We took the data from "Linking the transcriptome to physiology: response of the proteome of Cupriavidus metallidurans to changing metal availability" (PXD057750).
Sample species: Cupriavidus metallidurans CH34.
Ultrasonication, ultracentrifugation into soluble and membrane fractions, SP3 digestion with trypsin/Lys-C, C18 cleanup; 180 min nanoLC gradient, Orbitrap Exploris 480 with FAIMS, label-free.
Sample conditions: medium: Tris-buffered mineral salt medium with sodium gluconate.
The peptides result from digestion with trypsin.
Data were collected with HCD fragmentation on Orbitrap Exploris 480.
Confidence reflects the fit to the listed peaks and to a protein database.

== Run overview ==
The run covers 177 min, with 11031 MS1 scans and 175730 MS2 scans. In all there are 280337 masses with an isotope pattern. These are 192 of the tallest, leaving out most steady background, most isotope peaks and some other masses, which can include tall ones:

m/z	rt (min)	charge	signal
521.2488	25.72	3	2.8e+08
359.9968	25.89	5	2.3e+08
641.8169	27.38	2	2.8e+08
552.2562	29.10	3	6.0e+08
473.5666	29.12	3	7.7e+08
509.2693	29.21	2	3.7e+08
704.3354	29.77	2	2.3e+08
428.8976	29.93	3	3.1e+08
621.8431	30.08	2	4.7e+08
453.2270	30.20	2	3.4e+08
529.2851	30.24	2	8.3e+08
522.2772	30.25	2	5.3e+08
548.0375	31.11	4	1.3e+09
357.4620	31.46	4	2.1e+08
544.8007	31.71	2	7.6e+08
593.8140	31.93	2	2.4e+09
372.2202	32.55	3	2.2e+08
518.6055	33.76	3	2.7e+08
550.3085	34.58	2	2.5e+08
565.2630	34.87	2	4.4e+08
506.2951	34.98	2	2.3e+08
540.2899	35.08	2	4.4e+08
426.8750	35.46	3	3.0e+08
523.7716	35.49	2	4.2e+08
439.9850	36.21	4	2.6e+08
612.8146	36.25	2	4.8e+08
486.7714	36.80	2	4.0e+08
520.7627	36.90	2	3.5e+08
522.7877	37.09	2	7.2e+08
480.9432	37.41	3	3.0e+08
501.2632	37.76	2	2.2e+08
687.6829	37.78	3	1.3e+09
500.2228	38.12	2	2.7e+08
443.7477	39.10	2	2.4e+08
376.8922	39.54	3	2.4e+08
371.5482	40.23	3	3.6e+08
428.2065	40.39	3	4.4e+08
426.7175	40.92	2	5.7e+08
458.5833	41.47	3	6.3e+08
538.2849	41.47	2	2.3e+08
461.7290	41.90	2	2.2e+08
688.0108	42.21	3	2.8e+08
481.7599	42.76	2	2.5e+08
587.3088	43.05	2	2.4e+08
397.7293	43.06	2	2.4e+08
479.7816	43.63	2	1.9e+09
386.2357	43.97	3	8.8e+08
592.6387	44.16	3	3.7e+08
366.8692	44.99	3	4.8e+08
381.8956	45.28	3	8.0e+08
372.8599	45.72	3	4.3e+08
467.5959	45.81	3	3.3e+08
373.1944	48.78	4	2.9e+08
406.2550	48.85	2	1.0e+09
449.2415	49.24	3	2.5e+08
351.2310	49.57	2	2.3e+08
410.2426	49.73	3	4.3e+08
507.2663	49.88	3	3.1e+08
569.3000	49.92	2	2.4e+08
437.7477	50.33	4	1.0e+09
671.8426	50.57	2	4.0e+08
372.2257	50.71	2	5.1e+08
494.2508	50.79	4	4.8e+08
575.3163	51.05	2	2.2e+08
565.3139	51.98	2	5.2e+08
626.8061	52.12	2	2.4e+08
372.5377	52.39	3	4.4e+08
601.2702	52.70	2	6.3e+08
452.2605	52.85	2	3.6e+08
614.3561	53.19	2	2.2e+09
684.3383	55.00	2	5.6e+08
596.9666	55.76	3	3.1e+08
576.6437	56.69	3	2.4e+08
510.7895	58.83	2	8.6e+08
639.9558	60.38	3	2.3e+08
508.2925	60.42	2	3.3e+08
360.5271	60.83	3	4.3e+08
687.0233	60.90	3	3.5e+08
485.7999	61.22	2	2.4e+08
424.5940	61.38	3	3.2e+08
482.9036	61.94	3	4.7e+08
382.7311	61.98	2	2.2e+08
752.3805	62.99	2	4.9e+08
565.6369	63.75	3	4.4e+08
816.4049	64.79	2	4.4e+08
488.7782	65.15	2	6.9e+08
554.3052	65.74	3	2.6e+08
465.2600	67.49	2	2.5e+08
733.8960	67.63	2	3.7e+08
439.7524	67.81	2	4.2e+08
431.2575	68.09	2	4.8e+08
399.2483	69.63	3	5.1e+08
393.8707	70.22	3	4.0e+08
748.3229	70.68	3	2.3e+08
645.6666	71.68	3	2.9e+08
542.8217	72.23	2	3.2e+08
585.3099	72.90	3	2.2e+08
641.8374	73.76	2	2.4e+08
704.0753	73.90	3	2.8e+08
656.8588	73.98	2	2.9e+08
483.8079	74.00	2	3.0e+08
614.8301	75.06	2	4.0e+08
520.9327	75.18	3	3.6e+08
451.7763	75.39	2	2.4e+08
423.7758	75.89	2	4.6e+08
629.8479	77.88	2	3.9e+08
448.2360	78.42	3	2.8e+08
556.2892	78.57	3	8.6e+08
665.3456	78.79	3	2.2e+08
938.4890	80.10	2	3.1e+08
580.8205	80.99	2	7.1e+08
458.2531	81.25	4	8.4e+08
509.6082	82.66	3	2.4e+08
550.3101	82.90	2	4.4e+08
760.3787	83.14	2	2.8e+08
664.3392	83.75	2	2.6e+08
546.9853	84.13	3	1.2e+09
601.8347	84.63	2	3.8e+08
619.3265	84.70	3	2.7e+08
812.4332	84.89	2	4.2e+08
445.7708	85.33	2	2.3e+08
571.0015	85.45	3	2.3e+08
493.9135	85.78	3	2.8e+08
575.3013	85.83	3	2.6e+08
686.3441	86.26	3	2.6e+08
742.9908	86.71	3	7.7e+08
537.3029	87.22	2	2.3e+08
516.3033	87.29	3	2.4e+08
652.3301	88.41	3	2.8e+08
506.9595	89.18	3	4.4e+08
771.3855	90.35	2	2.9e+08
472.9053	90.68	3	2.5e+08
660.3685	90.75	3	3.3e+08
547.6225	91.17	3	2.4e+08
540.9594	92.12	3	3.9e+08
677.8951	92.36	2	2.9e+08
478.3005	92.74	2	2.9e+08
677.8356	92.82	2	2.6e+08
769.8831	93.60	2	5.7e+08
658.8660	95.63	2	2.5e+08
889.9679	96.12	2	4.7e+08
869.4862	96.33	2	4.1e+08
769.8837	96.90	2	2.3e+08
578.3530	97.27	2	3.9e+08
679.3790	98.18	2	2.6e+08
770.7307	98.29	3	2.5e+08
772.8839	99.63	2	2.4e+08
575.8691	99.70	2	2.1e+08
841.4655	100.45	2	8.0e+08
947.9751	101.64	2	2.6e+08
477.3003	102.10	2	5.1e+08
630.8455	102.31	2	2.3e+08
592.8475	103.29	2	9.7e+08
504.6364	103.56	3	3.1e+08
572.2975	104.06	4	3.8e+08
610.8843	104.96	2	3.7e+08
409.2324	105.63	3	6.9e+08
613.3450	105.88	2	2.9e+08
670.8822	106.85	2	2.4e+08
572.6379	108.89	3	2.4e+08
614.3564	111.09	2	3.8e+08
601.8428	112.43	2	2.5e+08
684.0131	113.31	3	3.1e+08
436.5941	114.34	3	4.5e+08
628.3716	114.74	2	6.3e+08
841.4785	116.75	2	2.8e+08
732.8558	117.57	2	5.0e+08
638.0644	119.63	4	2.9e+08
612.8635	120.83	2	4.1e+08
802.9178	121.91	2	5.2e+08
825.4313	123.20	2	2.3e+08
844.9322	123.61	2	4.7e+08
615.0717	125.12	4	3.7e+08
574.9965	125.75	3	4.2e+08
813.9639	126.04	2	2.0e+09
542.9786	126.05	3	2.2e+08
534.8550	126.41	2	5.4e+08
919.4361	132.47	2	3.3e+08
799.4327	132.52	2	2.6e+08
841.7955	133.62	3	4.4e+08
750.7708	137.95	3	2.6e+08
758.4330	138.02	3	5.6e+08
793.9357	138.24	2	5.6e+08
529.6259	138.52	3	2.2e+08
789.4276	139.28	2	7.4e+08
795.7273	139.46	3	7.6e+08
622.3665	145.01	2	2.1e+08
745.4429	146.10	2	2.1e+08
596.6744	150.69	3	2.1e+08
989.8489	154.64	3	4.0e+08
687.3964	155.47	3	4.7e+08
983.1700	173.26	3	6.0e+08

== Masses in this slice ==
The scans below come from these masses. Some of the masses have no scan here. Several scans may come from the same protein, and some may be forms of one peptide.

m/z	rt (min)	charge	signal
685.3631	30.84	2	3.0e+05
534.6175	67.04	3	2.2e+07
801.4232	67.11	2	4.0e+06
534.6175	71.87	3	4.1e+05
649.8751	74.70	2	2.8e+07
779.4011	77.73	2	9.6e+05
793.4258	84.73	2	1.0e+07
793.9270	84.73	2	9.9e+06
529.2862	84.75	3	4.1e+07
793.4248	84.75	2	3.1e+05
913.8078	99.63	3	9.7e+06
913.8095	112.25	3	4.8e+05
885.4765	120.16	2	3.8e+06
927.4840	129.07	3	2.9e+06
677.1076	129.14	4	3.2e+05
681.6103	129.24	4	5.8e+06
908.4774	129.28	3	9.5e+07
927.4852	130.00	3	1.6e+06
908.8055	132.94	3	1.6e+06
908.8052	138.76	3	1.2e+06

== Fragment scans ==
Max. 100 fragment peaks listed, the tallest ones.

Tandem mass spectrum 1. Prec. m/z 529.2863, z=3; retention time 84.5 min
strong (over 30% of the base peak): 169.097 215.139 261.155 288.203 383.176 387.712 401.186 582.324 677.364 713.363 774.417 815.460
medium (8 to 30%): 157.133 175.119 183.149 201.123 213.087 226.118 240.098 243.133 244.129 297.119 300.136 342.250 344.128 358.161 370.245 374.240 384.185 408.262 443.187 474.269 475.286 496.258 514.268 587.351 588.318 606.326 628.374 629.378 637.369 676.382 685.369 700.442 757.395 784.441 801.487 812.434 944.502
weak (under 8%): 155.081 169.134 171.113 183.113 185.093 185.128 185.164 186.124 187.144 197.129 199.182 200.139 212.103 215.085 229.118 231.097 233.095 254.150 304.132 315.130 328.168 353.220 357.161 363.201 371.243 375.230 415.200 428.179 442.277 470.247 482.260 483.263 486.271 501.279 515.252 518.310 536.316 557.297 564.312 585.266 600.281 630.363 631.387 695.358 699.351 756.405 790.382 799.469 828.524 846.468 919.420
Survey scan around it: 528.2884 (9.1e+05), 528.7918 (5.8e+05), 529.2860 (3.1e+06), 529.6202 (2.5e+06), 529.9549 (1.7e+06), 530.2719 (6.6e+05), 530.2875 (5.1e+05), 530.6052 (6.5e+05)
Ion assignments: 261.16 is y2 +NK, 374.24 is y3 +I, 475.29 is y4 +T, 606.33 is y5 +M, 677.36 is y6 +A, 774.42 is y7 +P, 387.71 is y7(2+), 200.14 is b2 +KA, 370.25 is b4 +GL, 582.32 is b6 +PD, 713.36 is b7 +M, 812.43 is b8 +V, 244.13 is y2-NH3, 588.32 is y5-H2O, 756.41 is y7-H2O, 757.40 is y7-NH3, 183.11 is b2-NH3, 353.22 is b4-NH3, 564.31 is b6-H2O, 695.36 is b7-H2O, 342.25 is a4, 685.37 is a7, 784.44 is a8, 300.14 is PAM internal, 304.13 is AMT internal, 328.17 is MVP internal, 344.13 is PDM internal, 401.19 is PAMT internal, 514.27 is PAMTI internal
Peptide call: KAGLPDMVPAMTINK
Confidence: 99%
Close rivals: none found
Protein: Acetyl-CoA acetyltransferase (Acetoacetyl-CoA thiolase) (phaA, Q1LNN6)
Likely also present: IEDIIADIR, charge 2, m/z 529.30; its peaks: 175.12 is y1, 243.13 is b2, 288.20 is y2, 358.16 is b3, 474.27 is y4, 587.35 is y5, 815.46 is y7, 944.50 is y8

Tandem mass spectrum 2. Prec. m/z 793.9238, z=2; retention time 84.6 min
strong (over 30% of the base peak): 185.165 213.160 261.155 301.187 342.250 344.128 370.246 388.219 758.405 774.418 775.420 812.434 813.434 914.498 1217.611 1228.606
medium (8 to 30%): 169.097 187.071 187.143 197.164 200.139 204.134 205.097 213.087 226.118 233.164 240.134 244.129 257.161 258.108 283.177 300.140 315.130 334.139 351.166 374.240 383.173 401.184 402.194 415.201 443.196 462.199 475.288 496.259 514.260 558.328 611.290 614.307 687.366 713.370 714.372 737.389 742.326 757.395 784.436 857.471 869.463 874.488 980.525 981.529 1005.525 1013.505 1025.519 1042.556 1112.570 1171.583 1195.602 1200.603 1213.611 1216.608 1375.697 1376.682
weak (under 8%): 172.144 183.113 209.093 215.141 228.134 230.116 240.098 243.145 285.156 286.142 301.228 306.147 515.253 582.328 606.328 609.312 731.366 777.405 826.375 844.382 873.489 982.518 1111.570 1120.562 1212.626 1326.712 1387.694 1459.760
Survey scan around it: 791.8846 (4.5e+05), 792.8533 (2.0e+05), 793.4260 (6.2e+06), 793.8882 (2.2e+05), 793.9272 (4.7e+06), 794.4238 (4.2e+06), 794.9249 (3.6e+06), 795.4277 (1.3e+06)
Ion assignments: 261.16 is y2 +NK, 374.24 is y3 +I, 475.29 is y4 +T, 606.33 is y5 +M, 774.42 is y7 +PA, 873.49 is y8 +V, 1216.61 is y11 +PDM, 200.14 is b2 +KA, 257.16 is b3 +G, 370.25 is b4 +L, 582.33 is b6 +PD, 713.37 is b7 +M, 812.43 is b8 +V, 980.53 is b10 +PA, 1111.57 is b11 +M, 243.15 is y2-H2O, 244.13 is y2-NH3, 757.40 is y7-NH3, 183.11 is b2-NH3, 240.13 is b3-NH3, 172.14 is a2, 342.25 is a4, 784.44 is a8, 300.14 is PAM internal, 344.13 is PDM internal, 401.18 is PAMT internal, 443.20 is PDMV internal, 611.29 is PDMVPA internal, 714.37 is b7 isotope, 775.42 is y7 isotope, 813.43 is b8 isotope, 874.49 is y8 isotope, 981.53 is b10 isotope, 1112.57 is b11 isotope, 1217.61 is y11 isotope
Peptide call: KAGLPDMVPAMTINK selected as M+1
Confidence: 99%
Close rivals: none found
Protein: Acetyl-CoA acetyltransferase (Acetoacetyl-CoA thiolase) (phaA, Q1LNN6)

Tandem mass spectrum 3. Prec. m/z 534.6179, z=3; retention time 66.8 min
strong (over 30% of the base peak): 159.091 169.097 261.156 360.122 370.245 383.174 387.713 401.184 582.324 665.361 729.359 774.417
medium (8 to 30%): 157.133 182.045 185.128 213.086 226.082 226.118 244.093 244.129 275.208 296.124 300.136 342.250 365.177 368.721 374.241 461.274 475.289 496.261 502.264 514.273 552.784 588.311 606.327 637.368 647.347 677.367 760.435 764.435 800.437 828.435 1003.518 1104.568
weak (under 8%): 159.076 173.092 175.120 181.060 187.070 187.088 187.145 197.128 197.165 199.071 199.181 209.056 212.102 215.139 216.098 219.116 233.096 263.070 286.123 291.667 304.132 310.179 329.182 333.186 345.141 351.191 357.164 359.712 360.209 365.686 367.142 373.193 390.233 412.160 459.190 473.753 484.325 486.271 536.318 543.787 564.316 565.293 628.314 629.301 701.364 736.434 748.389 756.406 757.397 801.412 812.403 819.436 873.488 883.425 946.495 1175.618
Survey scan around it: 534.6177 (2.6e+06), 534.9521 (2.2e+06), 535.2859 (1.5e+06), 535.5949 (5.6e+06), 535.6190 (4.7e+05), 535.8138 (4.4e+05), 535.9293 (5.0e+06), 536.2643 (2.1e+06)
Against scan 1, the neutral mass is about 15.99 Da heavier. The peaks in common include that scan's b6, y2, y3, y4, y5, y6, y7 and y7(2+). Shifted by that mass: scan 1's b7 to 729.36, b8 to 828.44.
Ion assignments: 261.16 is y2 +NK, 374.24 is y3 +I, 475.29 is y4 +T, 606.33 is y5 +M, 677.37 is y6 +A, 774.42 is y7 +P, 387.71 is y7(2+), 873.49 is y8 +V, 370.25 is b4, 582.32 is b6 +PD, 291.67 is b6(2+), 729.36 is b7 +M(ox), 828.44 is b8 +V, 244.13 is y2-NH3, 588.31 is y5-H2O, 756.41 is y7-H2O, 757.40 is y7-NH3, 564.32 is b6-H2O, 565.29 is b6-NH3, 665.36 is b7-CH4SO, 764.44 is b8-CH4SO, 342.25 is a4, 701.36 is a7, 800.44 is a8, 286.12 is AMT-H2O internal, 300.14 is PAM internal, 304.13 is AMT internal, 329.18 is TIN internal, 360.12 is PDM(ox) internal, 401.18 is PAMT internal, 459.19 is PDM(ox)V internal, 514.27 is PAMTI internal, 628.31 is PAMTIN internal
Peptide call: KAGLPDM(ox)VPAMTINK
Confidence: 99%
Close rivals: none found
Protein: Acetyl-CoA acetyltransferase (Acetoacetyl-CoA thiolase) (phaA, Q1LNN6)

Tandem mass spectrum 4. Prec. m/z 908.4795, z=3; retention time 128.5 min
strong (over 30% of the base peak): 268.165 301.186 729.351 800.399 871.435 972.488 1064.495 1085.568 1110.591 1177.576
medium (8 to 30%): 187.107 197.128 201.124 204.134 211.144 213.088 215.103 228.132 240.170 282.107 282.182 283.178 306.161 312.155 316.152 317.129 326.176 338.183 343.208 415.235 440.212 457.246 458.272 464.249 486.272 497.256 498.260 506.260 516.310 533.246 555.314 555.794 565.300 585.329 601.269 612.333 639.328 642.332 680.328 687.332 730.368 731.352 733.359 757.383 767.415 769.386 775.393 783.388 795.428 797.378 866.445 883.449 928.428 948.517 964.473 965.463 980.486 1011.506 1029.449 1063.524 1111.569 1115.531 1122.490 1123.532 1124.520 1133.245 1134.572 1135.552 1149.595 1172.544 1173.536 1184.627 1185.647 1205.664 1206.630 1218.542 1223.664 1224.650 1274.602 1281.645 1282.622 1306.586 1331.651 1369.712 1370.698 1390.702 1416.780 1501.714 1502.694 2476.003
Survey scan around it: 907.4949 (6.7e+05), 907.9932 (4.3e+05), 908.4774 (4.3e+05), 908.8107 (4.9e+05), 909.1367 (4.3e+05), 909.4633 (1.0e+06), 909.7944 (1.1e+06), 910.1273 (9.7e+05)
Ion assignments: 343.21 is y3 +PAR, 457.25 is y4 +N, 642.33 is y6 +GQ, 729.35 is y7 +S, 800.40 is y8 +A, 871.44 is y9 +A, 972.49 is y10 +T, 1085.57 is y11 +L, 1184.63 is y12 +V, 1369.71 is y14 +GQ, 228.13 is b3 +AGV, 795.43 is b8, 1011.51 is b10 +SE, 506.26 is b10(2+), 1110.59 is b11 +V, 555.79 is b11(2+), 1223.66 is b12 +I, 612.33 is b12(2+), 326.18 is y3-NH3, 783.39 is y8-NH3, 497.26 is b10-H2O(2+), 1205.66 is b12-H2O, 1206.63 is b12-NH3, 317.13 is MGQ internal, 440.21 is PDQV internal
Peptide call: AGVKPDQVSEVIMGQVLTAASGQNPAR
Confidence: 99%
Close rivals: none found
Protein: Acetyl-CoA acetyltransferase (Acetoacetyl-CoA thiolase) (phaA, Q1LNN6)
Likely also present: VDTEKFETNIPGIFAVGDINTYPGK, charge 3, m/z 909.13; its peaks: 204.13 is y2, 215.10 is b2, 301.19 is y3, 464.25 is y4, 565.30 is y5, 964.47 is y9, 1134.57 is y11, 1177.58 is b10, 1281.65 is y12, 1331.65 is b12

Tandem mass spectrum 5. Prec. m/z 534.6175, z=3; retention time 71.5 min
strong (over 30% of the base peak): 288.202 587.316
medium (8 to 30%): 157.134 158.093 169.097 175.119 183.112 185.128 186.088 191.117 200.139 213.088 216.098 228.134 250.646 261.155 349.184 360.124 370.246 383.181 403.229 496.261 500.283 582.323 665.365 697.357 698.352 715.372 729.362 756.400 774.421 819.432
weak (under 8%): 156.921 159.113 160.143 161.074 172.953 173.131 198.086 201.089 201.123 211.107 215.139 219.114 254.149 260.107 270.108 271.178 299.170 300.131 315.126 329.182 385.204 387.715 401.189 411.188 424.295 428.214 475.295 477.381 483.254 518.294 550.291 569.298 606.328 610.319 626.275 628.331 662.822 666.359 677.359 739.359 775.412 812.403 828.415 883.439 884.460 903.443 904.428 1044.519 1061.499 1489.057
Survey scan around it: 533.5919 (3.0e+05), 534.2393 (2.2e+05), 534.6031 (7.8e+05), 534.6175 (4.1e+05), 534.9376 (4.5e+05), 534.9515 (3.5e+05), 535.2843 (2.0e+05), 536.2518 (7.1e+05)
Same precursor as scan 3, but 5 min later. Recurring here: that scan's b6, b7, y2, y4, y5, y6, y7 and y7(2+).
Ion assignments: 261.16 is y2 +NK, 475.30 is y4 +TI, 606.33 is y5 +M, 677.36 is y6 +A, 774.42 is y7 +P, 387.72 is y7(2+), 200.14 is b2 +KA, 370.25 is b4 +GL, 582.32 is b6 +PD, 729.36 is b7 +M(ox), 828.42 is b8 +V, 756.40 is y7-H2O, 183.11 is b2-NH3, 665.37 is b7-CH4SO
Peptide call: KAGLPDM(ox)VPAMTINK
Confidence: 99%
Close rivals: none found
Protein: Acetyl-CoA acetyltransferase (Acetoacetyl-CoA thiolase) (phaA, Q1LNN6)
Likely also present: LNAELSAGMQSPDIR, charge 3, m/z 534.60; its peaks: 175.12 is y1, 228.13 is b2, 288.20 is y2, 299.17 is b3, 403.23 is y3, 428.21 is b4, 500.28 is y4, 587.32 is y5, 628.33 is b6, 715.37 is y6, 1061.50 is y10

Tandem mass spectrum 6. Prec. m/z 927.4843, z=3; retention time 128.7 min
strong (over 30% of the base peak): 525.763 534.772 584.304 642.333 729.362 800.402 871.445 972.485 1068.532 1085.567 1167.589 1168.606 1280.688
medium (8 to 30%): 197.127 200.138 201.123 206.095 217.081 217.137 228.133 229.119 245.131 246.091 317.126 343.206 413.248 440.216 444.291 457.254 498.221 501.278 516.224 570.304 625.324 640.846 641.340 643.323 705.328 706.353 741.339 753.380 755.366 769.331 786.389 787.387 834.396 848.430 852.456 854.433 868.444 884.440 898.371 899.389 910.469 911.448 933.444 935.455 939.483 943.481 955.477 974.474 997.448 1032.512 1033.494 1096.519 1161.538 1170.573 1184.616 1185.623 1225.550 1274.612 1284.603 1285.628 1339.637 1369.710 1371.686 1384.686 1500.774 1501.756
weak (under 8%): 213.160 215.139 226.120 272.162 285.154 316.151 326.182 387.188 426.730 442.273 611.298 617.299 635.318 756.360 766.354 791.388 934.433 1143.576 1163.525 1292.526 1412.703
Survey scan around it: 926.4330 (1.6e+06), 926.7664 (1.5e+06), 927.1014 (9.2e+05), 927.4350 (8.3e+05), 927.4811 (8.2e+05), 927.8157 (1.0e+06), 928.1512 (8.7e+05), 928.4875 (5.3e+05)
Compared with scan 4, this peptide measures about 57.01 Da heavier. The peaks in common include scan 4's y6, y7, y8, y9, y10, y11, y12 and y14. Moved by the same mass, divided by the ion's charge: that scan's b8 to 852.46, b10 to 1068.53, b10(2+) to 534.77, b11 to 1167.59, b11(2+) to 584.30.
Ion assignments: 343.21 is y3 +PAR, 457.25 is y4 +N, 642.33 is y6 +GQ, 729.36 is y7 +S, 800.40 is y8 +A, 871.45 is y9 +A, 972.49 is y10 +T, 1085.57 is y11 +L, 1184.62 is y12 +V, 1369.71 is y14 +GQ, 1500.77 is y15 +M, 228.13 is b3 +AGV, 413.25 is b4 +K(cam), 625.32 is b6 +PD, 753.38 is b7 +Q, 852.46 is b8 +V, 426.73 is b8(2+), 939.48 is b9 +S, 1068.53 is b10 +E, 534.77 is b10(2+), 1167.59 is b11 +V, 584.30 is b11(2+), 1280.69 is b12 +I, 640.85 is b12(2+), 706.35 is b13(2+) +M, 848.43 is b16(2+) +GQV, 326.18 is y3-NH3, 955.48 is y10-NH3, 525.76 is b10-H2O(2+), 200.14 is a3, 197.13 is LT-H2O internal, 201.12 is EV-CO internal, 213.16 is VI internal, 215.14 is LT internal, 217.08 is SE internal, 217.14 is IM-CO internal, 229.12 is EV internal, 245.13 is IM internal, 285.15 is GQV internal, 316.15 is VSE internal, 317.13 is MGQ internal, 440.22 is PDQV internal, 1185.62 is y12 isotope
Peptide call: AGVK(cam)PDQVSEVIMGQVLTAASGQNPAR
Confidence: 65%
Close rivals: (cam)-AGVKPDQVSEVIMGQVLTAASGQNPAR, probability 5%; something unlisted, probability 30%
Too few site-determining ions to place the modification firmly.
Protein: Acetyl-CoA acetyltransferase (Acetoacetyl-CoA thiolase) (phaA, Q1LNN6), if the peptide is right

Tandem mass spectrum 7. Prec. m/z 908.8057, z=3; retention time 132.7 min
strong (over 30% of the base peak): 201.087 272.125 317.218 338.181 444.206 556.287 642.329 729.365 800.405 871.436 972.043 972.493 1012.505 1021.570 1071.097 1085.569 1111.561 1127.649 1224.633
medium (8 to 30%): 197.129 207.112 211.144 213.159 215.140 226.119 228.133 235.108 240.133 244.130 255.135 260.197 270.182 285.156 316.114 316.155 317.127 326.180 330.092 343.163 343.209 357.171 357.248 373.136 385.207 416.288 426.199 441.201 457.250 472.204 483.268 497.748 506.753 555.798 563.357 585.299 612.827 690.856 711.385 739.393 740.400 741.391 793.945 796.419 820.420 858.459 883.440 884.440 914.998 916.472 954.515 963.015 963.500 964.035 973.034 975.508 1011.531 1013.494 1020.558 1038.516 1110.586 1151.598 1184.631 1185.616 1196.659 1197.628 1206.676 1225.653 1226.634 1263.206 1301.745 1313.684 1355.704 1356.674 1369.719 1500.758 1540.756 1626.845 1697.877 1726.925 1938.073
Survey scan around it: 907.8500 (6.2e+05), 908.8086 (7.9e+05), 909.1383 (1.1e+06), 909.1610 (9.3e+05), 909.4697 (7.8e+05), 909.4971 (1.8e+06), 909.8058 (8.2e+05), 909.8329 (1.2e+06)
Against scan 4, this peptide measures about 0.98 Da heavier. The peaks in common include scan 4's y6, y7, y8, y9, y10, y11, y12 and y14. Shifted by that mass, divided by the ion's charge: scan 4's b8 to 796.42, b10 to 1012.51, b10(2+) to 506.75, b11 to 1111.56, b11(2+) to 556.29.
Ion assignments: 343.21 is y3 +PAR, 457.25 is y4 +N, 585.30 is y5 +Q, 642.33 is y6 +G, 729.37 is y7 +S, 800.41 is y8 +A, 871.44 is y9 +A, 972.49 is y10 +T, 1085.57 is y11 +L, 1184.63 is y12 +V, 1369.72 is y14 +GQ, 1500.76 is y15 +M, 228.13 is b3 +AGV, 796.42 is b8, 883.44 is b9 +S, 1012.51 is b10 +E, 506.75 is b10(2+), 1111.56 is b11 +V, 556.29 is b11(2+), 1224.63 is b12 +I, 612.83 is b12(2+), 1355.70 is b13 +M, 1540.76 is b15 +GQ, 820.42 is b16(2+) +V, 963.02 is b19(2+) +LTA, 326.18 is y3-NH3, 497.75 is b10-H2O(2+), 226.12 is TAA-H2O internal, 244.13 is TAA internal, 285.16 is GQV internal, 317.13 is MGQ internal, 441.20 is PDQ(deam)V internal
Peptide call: AGVKPDQ(deam)VSEVIMGQVLTAASGQNPAR
Confidence: 95%
Close rivals: none found
Protein: Acetyl-CoA acetyltransferase (Acetoacetyl-CoA thiolase) (phaA, Q1LNN6)

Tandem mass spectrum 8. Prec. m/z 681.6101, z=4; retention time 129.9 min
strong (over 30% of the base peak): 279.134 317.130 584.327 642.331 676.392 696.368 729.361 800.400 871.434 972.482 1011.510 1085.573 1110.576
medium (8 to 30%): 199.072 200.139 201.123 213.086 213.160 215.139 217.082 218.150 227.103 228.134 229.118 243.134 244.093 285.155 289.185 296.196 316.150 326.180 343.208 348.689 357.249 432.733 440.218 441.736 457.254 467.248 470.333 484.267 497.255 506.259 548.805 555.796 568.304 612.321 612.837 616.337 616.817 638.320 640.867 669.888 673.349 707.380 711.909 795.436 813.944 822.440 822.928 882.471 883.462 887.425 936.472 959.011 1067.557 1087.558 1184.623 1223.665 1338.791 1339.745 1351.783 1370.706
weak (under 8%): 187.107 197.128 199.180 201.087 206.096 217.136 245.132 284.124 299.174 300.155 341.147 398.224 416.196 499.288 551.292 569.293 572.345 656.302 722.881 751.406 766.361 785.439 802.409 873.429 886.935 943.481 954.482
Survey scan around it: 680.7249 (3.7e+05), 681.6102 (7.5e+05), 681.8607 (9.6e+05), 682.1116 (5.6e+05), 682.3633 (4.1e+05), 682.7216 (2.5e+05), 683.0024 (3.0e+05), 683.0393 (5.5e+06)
Same neutral mass as scan 4, in a different charge state. Shared peaks include scan 4's y4, y6, y7, y8, y9, y10, y11 and y12.
Ion assignments: 343.21 is y3 +PAR, 457.25 is y4 +N, 642.33 is y6 +GQ, 729.36 is y7 +S, 800.40 is y8 +A, 871.43 is y9 +A, 972.48 is y10 +T, 1085.57 is y11 +L, 1184.62 is y12 +V, 228.13 is b3 +AGV, 568.30 is b6 +KPD, 696.37 is b7 +Q, 348.69 is b7(2+), 795.44 is b8 +V, 398.22 is b8(2+), 882.47 is b9 +S, 441.74 is b9(2+), 1011.51 is b10 +E, 506.26 is b10(2+), 1110.58 is b11 +V, 555.80 is b11(2+), 1223.67 is b12 +I, 326.18 is y3-NH3, 440.22 is y4-NH3, 954.48 is y10-H2O, 1067.56 is y11-H2O, 551.29 is b6-NH3, 432.73 is b9-H2O(2+), 497.26 is b10-H2O(2+), 200.14 is a3, 187.11 is VS internal, 197.13 is LT-H2O internal, 199.07 is SE-H2O internal, 201.12 is EV-CO internal, 213.09 is PD internal, 213.16 is VI internal, 215.14 is LT internal, 217.08 is SE internal, 217.14 is IM-CO internal, 229.12 is EV internal, 244.09 is DQ internal, 245.13 is IM internal, 285.16 is GQV internal, 316.15 is VSE internal, 317.13 is MGQ internal, 341.15 is PDQ internal, 416.20 is MGQV internal
Peptide call: AGVKPDQVSEVIMGQVLTAASGQNPAR
Confidence: 99%
Close rivals: none found
Protein: Acetyl-CoA acetyltransferase (Acetoacetyl-CoA thiolase) (phaA, Q1LNN6)

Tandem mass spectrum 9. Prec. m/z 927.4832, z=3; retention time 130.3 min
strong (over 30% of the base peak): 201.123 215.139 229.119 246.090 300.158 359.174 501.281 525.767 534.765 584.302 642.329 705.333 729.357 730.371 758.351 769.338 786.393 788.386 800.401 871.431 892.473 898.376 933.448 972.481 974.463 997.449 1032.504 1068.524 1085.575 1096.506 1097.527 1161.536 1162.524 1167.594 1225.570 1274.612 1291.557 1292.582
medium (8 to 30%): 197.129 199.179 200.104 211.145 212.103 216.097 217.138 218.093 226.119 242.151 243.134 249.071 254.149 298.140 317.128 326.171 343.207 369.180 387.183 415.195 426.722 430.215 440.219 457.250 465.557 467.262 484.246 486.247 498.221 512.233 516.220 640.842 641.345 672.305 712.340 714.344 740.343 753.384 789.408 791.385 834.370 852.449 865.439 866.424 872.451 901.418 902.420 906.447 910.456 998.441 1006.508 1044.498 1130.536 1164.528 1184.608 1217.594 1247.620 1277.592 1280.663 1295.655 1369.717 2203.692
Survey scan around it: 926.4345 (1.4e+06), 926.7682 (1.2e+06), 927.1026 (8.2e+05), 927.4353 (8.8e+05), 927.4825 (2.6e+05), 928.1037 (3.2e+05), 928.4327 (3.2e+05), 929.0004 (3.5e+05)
Relative to scan 4, the neutral mass is about 57.01 Da heavier. Recurring here: scan 4's y4, y6, y7, y8, y9, y10, y11 and y14. Moved by the same mass, divided by the ion's charge: scan 4's b8 to 852.45, b10 to 1068.52, b10(2+) to 534.77, b11 to 1167.59, b11(2+) to 584.30.
Ion assignments: 343.21 is y3 +PAR, 457.25 is y4 +N, 642.33 is y6 +GQ, 729.36 is y7 +S, 800.40 is y8 +A, 871.43 is y9 +A, 972.48 is y10 +T, 1085.58 is y11 +L, 1369.72 is y14 +GQV, 1184.61 is y23(2+), 753.38 is b7, 852.45 is b8 +V, 1068.52 is b10 +SE, 534.77 is b10(2+), 1167.59 is b11 +V, 584.30 is b11(2+), 1280.66 is b12 +I, 640.84 is b12(2+), 440.22 is y4-NH3, 712.34 is y7-NH3, 1295.66 is y13-NH3, 525.77 is b10-H2O(2+), 216.10 is ASG internal, 317.13 is MGQ internal, 641.35 is b12(2+) isotope
Peptide call: AGVK(cam)PDQVSEVIMGQVLTAASGQNPAR
Confidence: 65%
Close rivals: something unlisted, probability 35%
Protein: Acetyl-CoA acetyltransferase (Acetoacetyl-CoA thiolase) (phaA, Q1LNN6), if the peptide is right

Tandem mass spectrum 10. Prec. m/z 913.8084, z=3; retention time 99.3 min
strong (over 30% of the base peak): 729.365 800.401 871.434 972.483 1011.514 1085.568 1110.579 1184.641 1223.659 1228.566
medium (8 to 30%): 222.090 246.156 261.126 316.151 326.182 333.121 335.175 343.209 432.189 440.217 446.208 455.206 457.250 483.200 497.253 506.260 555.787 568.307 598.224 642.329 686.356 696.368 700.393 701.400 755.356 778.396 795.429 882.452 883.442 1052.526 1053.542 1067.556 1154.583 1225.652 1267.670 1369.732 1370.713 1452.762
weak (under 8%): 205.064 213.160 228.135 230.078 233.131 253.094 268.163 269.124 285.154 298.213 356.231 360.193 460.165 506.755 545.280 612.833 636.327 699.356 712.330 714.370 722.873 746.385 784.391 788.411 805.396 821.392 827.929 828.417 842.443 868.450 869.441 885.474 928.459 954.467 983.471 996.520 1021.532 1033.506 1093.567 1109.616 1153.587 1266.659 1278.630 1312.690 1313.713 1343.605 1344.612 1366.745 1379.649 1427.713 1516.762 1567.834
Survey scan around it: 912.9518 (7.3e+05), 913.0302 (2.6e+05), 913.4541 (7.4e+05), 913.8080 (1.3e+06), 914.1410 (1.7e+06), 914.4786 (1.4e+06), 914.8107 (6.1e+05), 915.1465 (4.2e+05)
Compared with scan 4, this peptide measures about 15.99 Da heavier. Recurring here: scan 4's y6, y7, y8, y9, y10, y11, y12 and y14.
Ion assignments: 246.16 is y2 +AR, 343.21 is y3 +P, 457.25 is y4 +N, 642.33 is y6 +GQ, 729.37 is y7 +S, 800.40 is y8 +A, 871.43 is y9 +A, 972.48 is y10 +T, 1085.57 is y11 +L, 1184.64 is y12 +V, 1312.69 is y13 +Q, 1369.73 is y14 +G, 1516.76 is y15 +M(ox), 228.14 is b3 +AGV, 356.23 is b4 +K, 568.31 is b6 +PD, 696.37 is b7 +Q, 795.43 is b8 +V, 882.45 is b9 +S, 1011.51 is b10 +E, 506.26 is b10(2+), 1110.58 is b11 +V, 555.79 is b11(2+), 1223.66 is b12 +I, 1370.71 is b13 +M(ox), 1427.71 is b14 +G, 714.37 is b14(2+), 778.40 is b15(2+) +Q, 827.93 is b16(2+) +V, 326.18 is y3-NH3, 440.22 is y4-NH3, 712.33 is y7-NH3, 954.47 is y10-H2O, 1067.56 is y11-H2O, 1452.76 is y15-CH4SO, 497.25 is b10-H2O(2+), 1093.57 is b11-NH3, 205.06 is M(ox)G internal, 213.16 is VI internal, 233.13 is IM(ox)-CO internal, 261.13 is IM(ox) internal, 285.15 is GQV internal, 316.15 is VSE internal, 333.12 is M(ox)GQ internal, 360.19 is VIM(ox) internal, 432.19 is M(ox)GQV internal, 446.21 is IM(ox)GQ internal
Peptide call: AGVKPDQVSEVIM(ox)GQVLTAASGQNPAR
Confidence: 99%
Close rivals: none found
Protein: Acetyl-CoA acetyltransferase (Acetoacetyl-CoA thiolase) (phaA, Q1LNN6)

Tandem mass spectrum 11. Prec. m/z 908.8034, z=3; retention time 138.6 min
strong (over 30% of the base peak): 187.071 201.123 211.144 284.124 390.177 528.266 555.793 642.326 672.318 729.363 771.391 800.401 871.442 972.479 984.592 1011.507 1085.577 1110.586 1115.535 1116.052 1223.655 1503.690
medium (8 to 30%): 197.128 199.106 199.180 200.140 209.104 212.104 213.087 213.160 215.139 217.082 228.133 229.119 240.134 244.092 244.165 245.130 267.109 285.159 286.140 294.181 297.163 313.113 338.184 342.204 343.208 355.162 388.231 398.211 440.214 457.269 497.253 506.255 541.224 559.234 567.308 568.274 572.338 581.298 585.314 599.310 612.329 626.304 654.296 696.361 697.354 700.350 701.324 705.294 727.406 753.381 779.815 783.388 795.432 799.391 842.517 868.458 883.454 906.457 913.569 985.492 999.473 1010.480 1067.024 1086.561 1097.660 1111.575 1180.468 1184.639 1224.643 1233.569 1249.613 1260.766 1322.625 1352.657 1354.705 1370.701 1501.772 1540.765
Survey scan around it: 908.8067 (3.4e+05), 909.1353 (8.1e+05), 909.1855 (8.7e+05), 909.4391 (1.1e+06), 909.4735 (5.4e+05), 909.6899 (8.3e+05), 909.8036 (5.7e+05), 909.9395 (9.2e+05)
The same precursor as scan 7, but 6 min later. A modification may sit on another residue here, which would move the fragments between the two sites. Shared peaks include that scan's y5, y6, y7, y8, y9, y10, y11 and y12.
Ion assignments: 343.21 is y3 +PAR, 585.31 is y5 +QN, 642.33 is y6 +G, 729.36 is y7 +S, 800.40 is y8 +A, 871.44 is y9 +A, 972.48 is y10 +T, 1085.58 is y11 +L, 1184.64 is y12 +V, 1370.70 is y14 +GQ(deam), 1501.77 is y15 +M, 228.13 is b3 +AGV, 696.36 is b7, 795.43 is b8 +V, 1011.51 is b10 +SE, 506.26 is b10(2+), 1110.59 is b11 +V, 555.79 is b11(2+), 1223.66 is b12 +I, 612.33 is b12(2+), 1354.71 is b13 +M, 1540.77 is b15 +GQ(deam), 568.27 is y5-NH3, 783.39 is y8-NH3, 799.39 is y16-NH3(2+), 497.25 is b10-H2O(2+), 697.35 is b14-H2O(2+), 868.46 is b17-NH3(2+), 200.14 is a3, 286.14 is GQ(deam)V internal, 342.20 is EVI internal, 440.21 is PDQV internal
Peptide call: AGVKPDQVSEVIMGQ(deam)VLTAASGQNPAR
Confidence: 95%
Close rivals: none found
Protein: Acetyl-CoA acetyltransferase (Acetoacetyl-CoA thiolase) (phaA, Q1LNN6)

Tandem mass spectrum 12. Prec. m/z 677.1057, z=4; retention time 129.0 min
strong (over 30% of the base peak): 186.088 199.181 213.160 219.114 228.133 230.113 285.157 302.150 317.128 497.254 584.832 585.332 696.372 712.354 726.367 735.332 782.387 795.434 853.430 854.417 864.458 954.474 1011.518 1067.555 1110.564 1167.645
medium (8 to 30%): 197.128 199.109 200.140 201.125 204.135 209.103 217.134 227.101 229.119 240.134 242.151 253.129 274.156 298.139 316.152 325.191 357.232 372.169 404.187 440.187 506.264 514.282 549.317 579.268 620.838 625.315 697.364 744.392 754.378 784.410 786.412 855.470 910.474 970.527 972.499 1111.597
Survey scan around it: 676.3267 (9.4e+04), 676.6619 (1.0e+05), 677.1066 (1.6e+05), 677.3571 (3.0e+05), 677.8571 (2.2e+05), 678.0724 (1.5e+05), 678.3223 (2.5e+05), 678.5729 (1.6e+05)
Ion assignments: 782.39 is y8, 853.43 is y9 +A, 954.47 is y10 +T, 1067.56 is y11 +L, 228.13 is b3 +AGV, 696.37 is b7, 795.43 is b8 +V, 1011.52 is b10 +SE, 506.26 is b10(2+), 1110.56 is b11 +V, 625.32 is y6-NH3, 864.46 is b9-H2O, 497.25 is b10-H2O(2+), 697.36 is b14-H2O(2+), 200.14 is a3, 285.16 is GQV internal, 298.14 is VSE-H2O internal, 316.15 is VSE internal, 317.13 is MGQ internal
Peptide call: AGVKPDQVSEVIMGQVLTAAS(-h2o)GQNPAR
Confidence: 30%
Close rivals: something unlisted, probability 70%
Protein: Acetyl-CoA acetyltransferase (Acetoacetyl-CoA thiolase) (phaA, Q1LNN6), if the peptide is right

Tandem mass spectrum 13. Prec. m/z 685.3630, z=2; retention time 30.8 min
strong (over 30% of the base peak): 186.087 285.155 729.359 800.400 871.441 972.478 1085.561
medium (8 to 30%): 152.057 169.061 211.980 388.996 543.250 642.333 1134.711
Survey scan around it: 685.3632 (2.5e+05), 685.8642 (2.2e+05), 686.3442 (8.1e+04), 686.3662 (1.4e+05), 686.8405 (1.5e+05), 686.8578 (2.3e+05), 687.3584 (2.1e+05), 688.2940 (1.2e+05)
Relative to scan 8, the neutral mass is about 1353.70 Da lighter. Recurring here: scan 8's y6, y7, y8, y9, y10 and y11.
Ion assignments: 642.33 is y6, 729.36 is y7 +S, 800.40 is y8 +A, 871.44 is y9 +A, 972.48 is y10 +T, 1085.56 is y11 +L, 186.09 is b2 +GQ, 285.16 is b3 +V, 169.06 is b2-NH3
Peptide call: GQVLTAASGQNPAR
Confidence: 99%
Close rivals: none found
Protein: Acetyl-CoA acetyltransferase (Acetoacetyl-CoA thiolase) (phaA, Q1LNN6)

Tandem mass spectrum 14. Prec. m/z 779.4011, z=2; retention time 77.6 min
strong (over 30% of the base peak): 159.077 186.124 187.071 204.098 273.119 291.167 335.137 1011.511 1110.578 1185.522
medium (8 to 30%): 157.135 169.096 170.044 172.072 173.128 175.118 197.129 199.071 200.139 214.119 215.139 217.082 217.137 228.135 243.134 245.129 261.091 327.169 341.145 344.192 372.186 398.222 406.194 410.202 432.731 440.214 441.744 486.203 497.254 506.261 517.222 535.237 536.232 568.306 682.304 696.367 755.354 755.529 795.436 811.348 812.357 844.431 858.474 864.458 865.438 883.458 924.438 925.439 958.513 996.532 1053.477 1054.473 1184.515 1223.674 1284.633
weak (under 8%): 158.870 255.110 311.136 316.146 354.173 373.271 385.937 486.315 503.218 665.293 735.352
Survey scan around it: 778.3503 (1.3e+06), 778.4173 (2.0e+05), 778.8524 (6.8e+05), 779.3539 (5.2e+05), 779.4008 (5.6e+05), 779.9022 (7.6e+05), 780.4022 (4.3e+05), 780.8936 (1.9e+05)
Compared with scan 8, the neutral mass is about 1165.62 Da lighter. The peaks in common include that scan's b6, b7, b8, b8(2+), b10, b10(2+), b11 and b12.
Ion assignments: 204.10 is y2 +GQ, 335.14 is y3 +M, 228.14 is b3 +AGV, 568.31 is b6 +KPD, 696.37 is b7 +Q, 795.44 is b8 +V, 398.22 is b8(2+), 1011.51 is b10 +SE, 506.26 is b10(2+), 1110.58 is b11 +V, 1223.67 is b12 +I, 187.07 is y2-NH3, 844.43 is y8-H2O, 864.46 is b9-H2O, 865.44 is b9-NH3, 432.73 is b9-H2O(2+), 497.25 is b10-H2O(2+), 200.14 is a3, 341.15 is PDQ internal, 440.21 is PDQV internal
Peptide call: AGVKPDQVSEVIMGQ
Confidence: 99%
Close rivals: none found
Protein: Acetyl-CoA acetyltransferase (Acetoacetyl-CoA thiolase) (phaA, Q1LNN6)

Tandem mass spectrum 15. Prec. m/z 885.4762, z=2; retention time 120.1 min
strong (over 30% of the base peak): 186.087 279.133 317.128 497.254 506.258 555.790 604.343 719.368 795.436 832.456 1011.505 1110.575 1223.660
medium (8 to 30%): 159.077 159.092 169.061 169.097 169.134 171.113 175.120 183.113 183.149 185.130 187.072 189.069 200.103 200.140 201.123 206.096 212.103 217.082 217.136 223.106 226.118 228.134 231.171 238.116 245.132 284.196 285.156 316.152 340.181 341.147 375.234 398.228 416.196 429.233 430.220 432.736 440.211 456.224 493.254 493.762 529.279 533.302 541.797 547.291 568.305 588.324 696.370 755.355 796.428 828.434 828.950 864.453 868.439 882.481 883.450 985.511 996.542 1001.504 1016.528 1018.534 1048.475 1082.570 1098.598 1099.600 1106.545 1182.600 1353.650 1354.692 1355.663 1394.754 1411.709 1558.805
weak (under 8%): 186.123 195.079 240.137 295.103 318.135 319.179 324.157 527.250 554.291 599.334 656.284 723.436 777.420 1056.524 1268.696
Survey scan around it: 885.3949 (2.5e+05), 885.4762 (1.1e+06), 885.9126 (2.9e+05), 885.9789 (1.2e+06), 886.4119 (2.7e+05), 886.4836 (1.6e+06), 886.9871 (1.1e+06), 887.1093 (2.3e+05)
Relative to scan 14, this peptide measures about 212.15 Da heavier. Recurring here: scan 14's b6, b7, b8, b8(2+), b10, b10(2+), b11 and b12. Shifted by that mass: scan 14's y3 to 547.29 (y5 here).
Ion assignments: 231.17 is y2 +VL, 547.29 is y5 +MGQ, 228.13 is b3 +AGV, 568.31 is b6 +KPD, 696.37 is b7 +Q, 795.44 is b8 +V, 398.23 is b8(2+), 882.48 is b9 +S, 1011.51 is b10 +E, 506.26 is b10(2+), 1110.58 is b11 +V, 555.79 is b11(2+), 1223.66 is b12 +I, 1354.69 is b13 +M, 1411.71 is b14 +G, 777.42 is b8-H2O, 864.45 is b9-H2O, 432.74 is b9-H2O(2+), 497.25 is b10-H2O(2+), 200.14 is a3, 285.16 is GQV internal, 316.15 is VSE internal, 317.13 is MGQ internal, 341.15 is PDQ internal, 416.20 is MGQV internal, 429.23 is SEVI internal, 440.21 is PDQV internal, 656.28 is PDQVSE internal
Peptide call: AGVKPDQVSEVIMGQVL
Confidence: 99%
Close rivals: none found
Protein: Acetyl-CoA acetyltransferase (Acetoacetyl-CoA thiolase) (phaA, Q1LNN6)

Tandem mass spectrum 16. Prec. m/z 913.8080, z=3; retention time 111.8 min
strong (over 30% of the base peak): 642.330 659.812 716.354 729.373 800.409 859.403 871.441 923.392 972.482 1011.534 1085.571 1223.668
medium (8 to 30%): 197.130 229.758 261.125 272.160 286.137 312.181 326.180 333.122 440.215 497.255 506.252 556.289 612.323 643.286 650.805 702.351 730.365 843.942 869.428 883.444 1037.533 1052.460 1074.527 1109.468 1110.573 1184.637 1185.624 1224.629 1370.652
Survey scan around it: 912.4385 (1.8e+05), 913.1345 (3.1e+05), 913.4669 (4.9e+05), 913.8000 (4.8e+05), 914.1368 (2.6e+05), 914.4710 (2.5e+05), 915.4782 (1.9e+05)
Same precursor as scan 10, but 12 min later. Recurring here: that scan's b12, y6, y7, y8, y9, y10, y11 and y12.
Ion assignments: 642.33 is y6, 729.37 is y7 +S, 800.41 is y8 +A, 871.44 is y9 +A, 972.48 is y10 +T, 1085.57 is y11 +L, 1184.64 is y12 +V, 506.25 is b10(2+), 1110.57 is b11 +V, 1223.67 is b12 +I, 612.32 is b12(2+), 326.18 is y3-NH3, 497.26 is b10-H2O(2+), 261.13 is IM(ox) internal, 333.12 is M(ox)GQ internal, 440.22 is PDQV internal
Peptide call: AGVKPDQVSEVIM(ox)GQVLTAASGQNPAR
Confidence: 90%
Close rivals: none found
Protein: Acetyl-CoA acetyltransferase (Acetoacetyl-CoA thiolase) (phaA, Q1LNN6)

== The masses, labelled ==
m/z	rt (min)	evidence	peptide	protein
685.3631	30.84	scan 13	GQVLTAASGQNPAR	phaA
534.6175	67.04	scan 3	KAGLPDM(ox)VPAMTINK	phaA
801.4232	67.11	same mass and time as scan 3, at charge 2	KAGLPDM(ox)VPAMTINK	phaA
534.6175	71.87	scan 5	KAGLPDM(ox)VPAMTINK	phaA
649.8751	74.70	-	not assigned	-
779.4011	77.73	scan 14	AGVKPDQVSEVIMGQ	phaA
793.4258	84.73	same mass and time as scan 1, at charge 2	KAGLPDMVPAMTINK	phaA
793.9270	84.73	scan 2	KAGLPDMVPAMTINK selected as M+1	phaA
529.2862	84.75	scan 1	KAGLPDMVPAMTINK	phaA
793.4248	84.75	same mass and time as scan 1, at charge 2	KAGLPDMVPAMTINK	phaA
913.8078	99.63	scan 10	AGVKPDQVSEVIM(ox)GQVLTAASGQNPAR	phaA
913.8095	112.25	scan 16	AGVKPDQVSEVIM(ox)GQVLTAASGQNPAR	phaA
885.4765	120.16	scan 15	AGVKPDQVSEVIMGQVL	phaA
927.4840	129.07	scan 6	AGVK(cam)PDQVSEVIMGQVLTAASGQNPAR (uncertain)	phaA, if the peptide is right
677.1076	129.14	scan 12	AGVKPDQVSEVIMGQVLTAAS(-h2o)GQNPAR (only a guess)	phaA, if the peptide is right
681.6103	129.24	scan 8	AGVKPDQVSEVIMGQVLTAASGQNPAR	phaA
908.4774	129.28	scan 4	AGVKPDQVSEVIMGQVLTAASGQNPAR	phaA
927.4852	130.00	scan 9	AGVK(cam)PDQVSEVIMGQVLTAASGQNPAR (uncertain)	phaA, if the peptide is right
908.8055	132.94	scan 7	AGVKPDQ(deam)VSEVIMGQVLTAASGQNPAR	phaA
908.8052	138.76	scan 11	AGVKPDQVSEVIMGQ(deam)VLTAASGQNPAR	phaA

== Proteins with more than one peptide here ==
- Scans 1, 2, 3, 4, 5, 7, 8, 10, 11, 13, 14, 15 and 16: 5 peptides of Acetyl-CoA acetyltransferase (Acetoacetyl-CoA thiolase) (phaA, Q1LNN6). These scans cover residues 41-67 and 72-86 of its 393 residues. Scans 6, 9 and 12 may belong here too.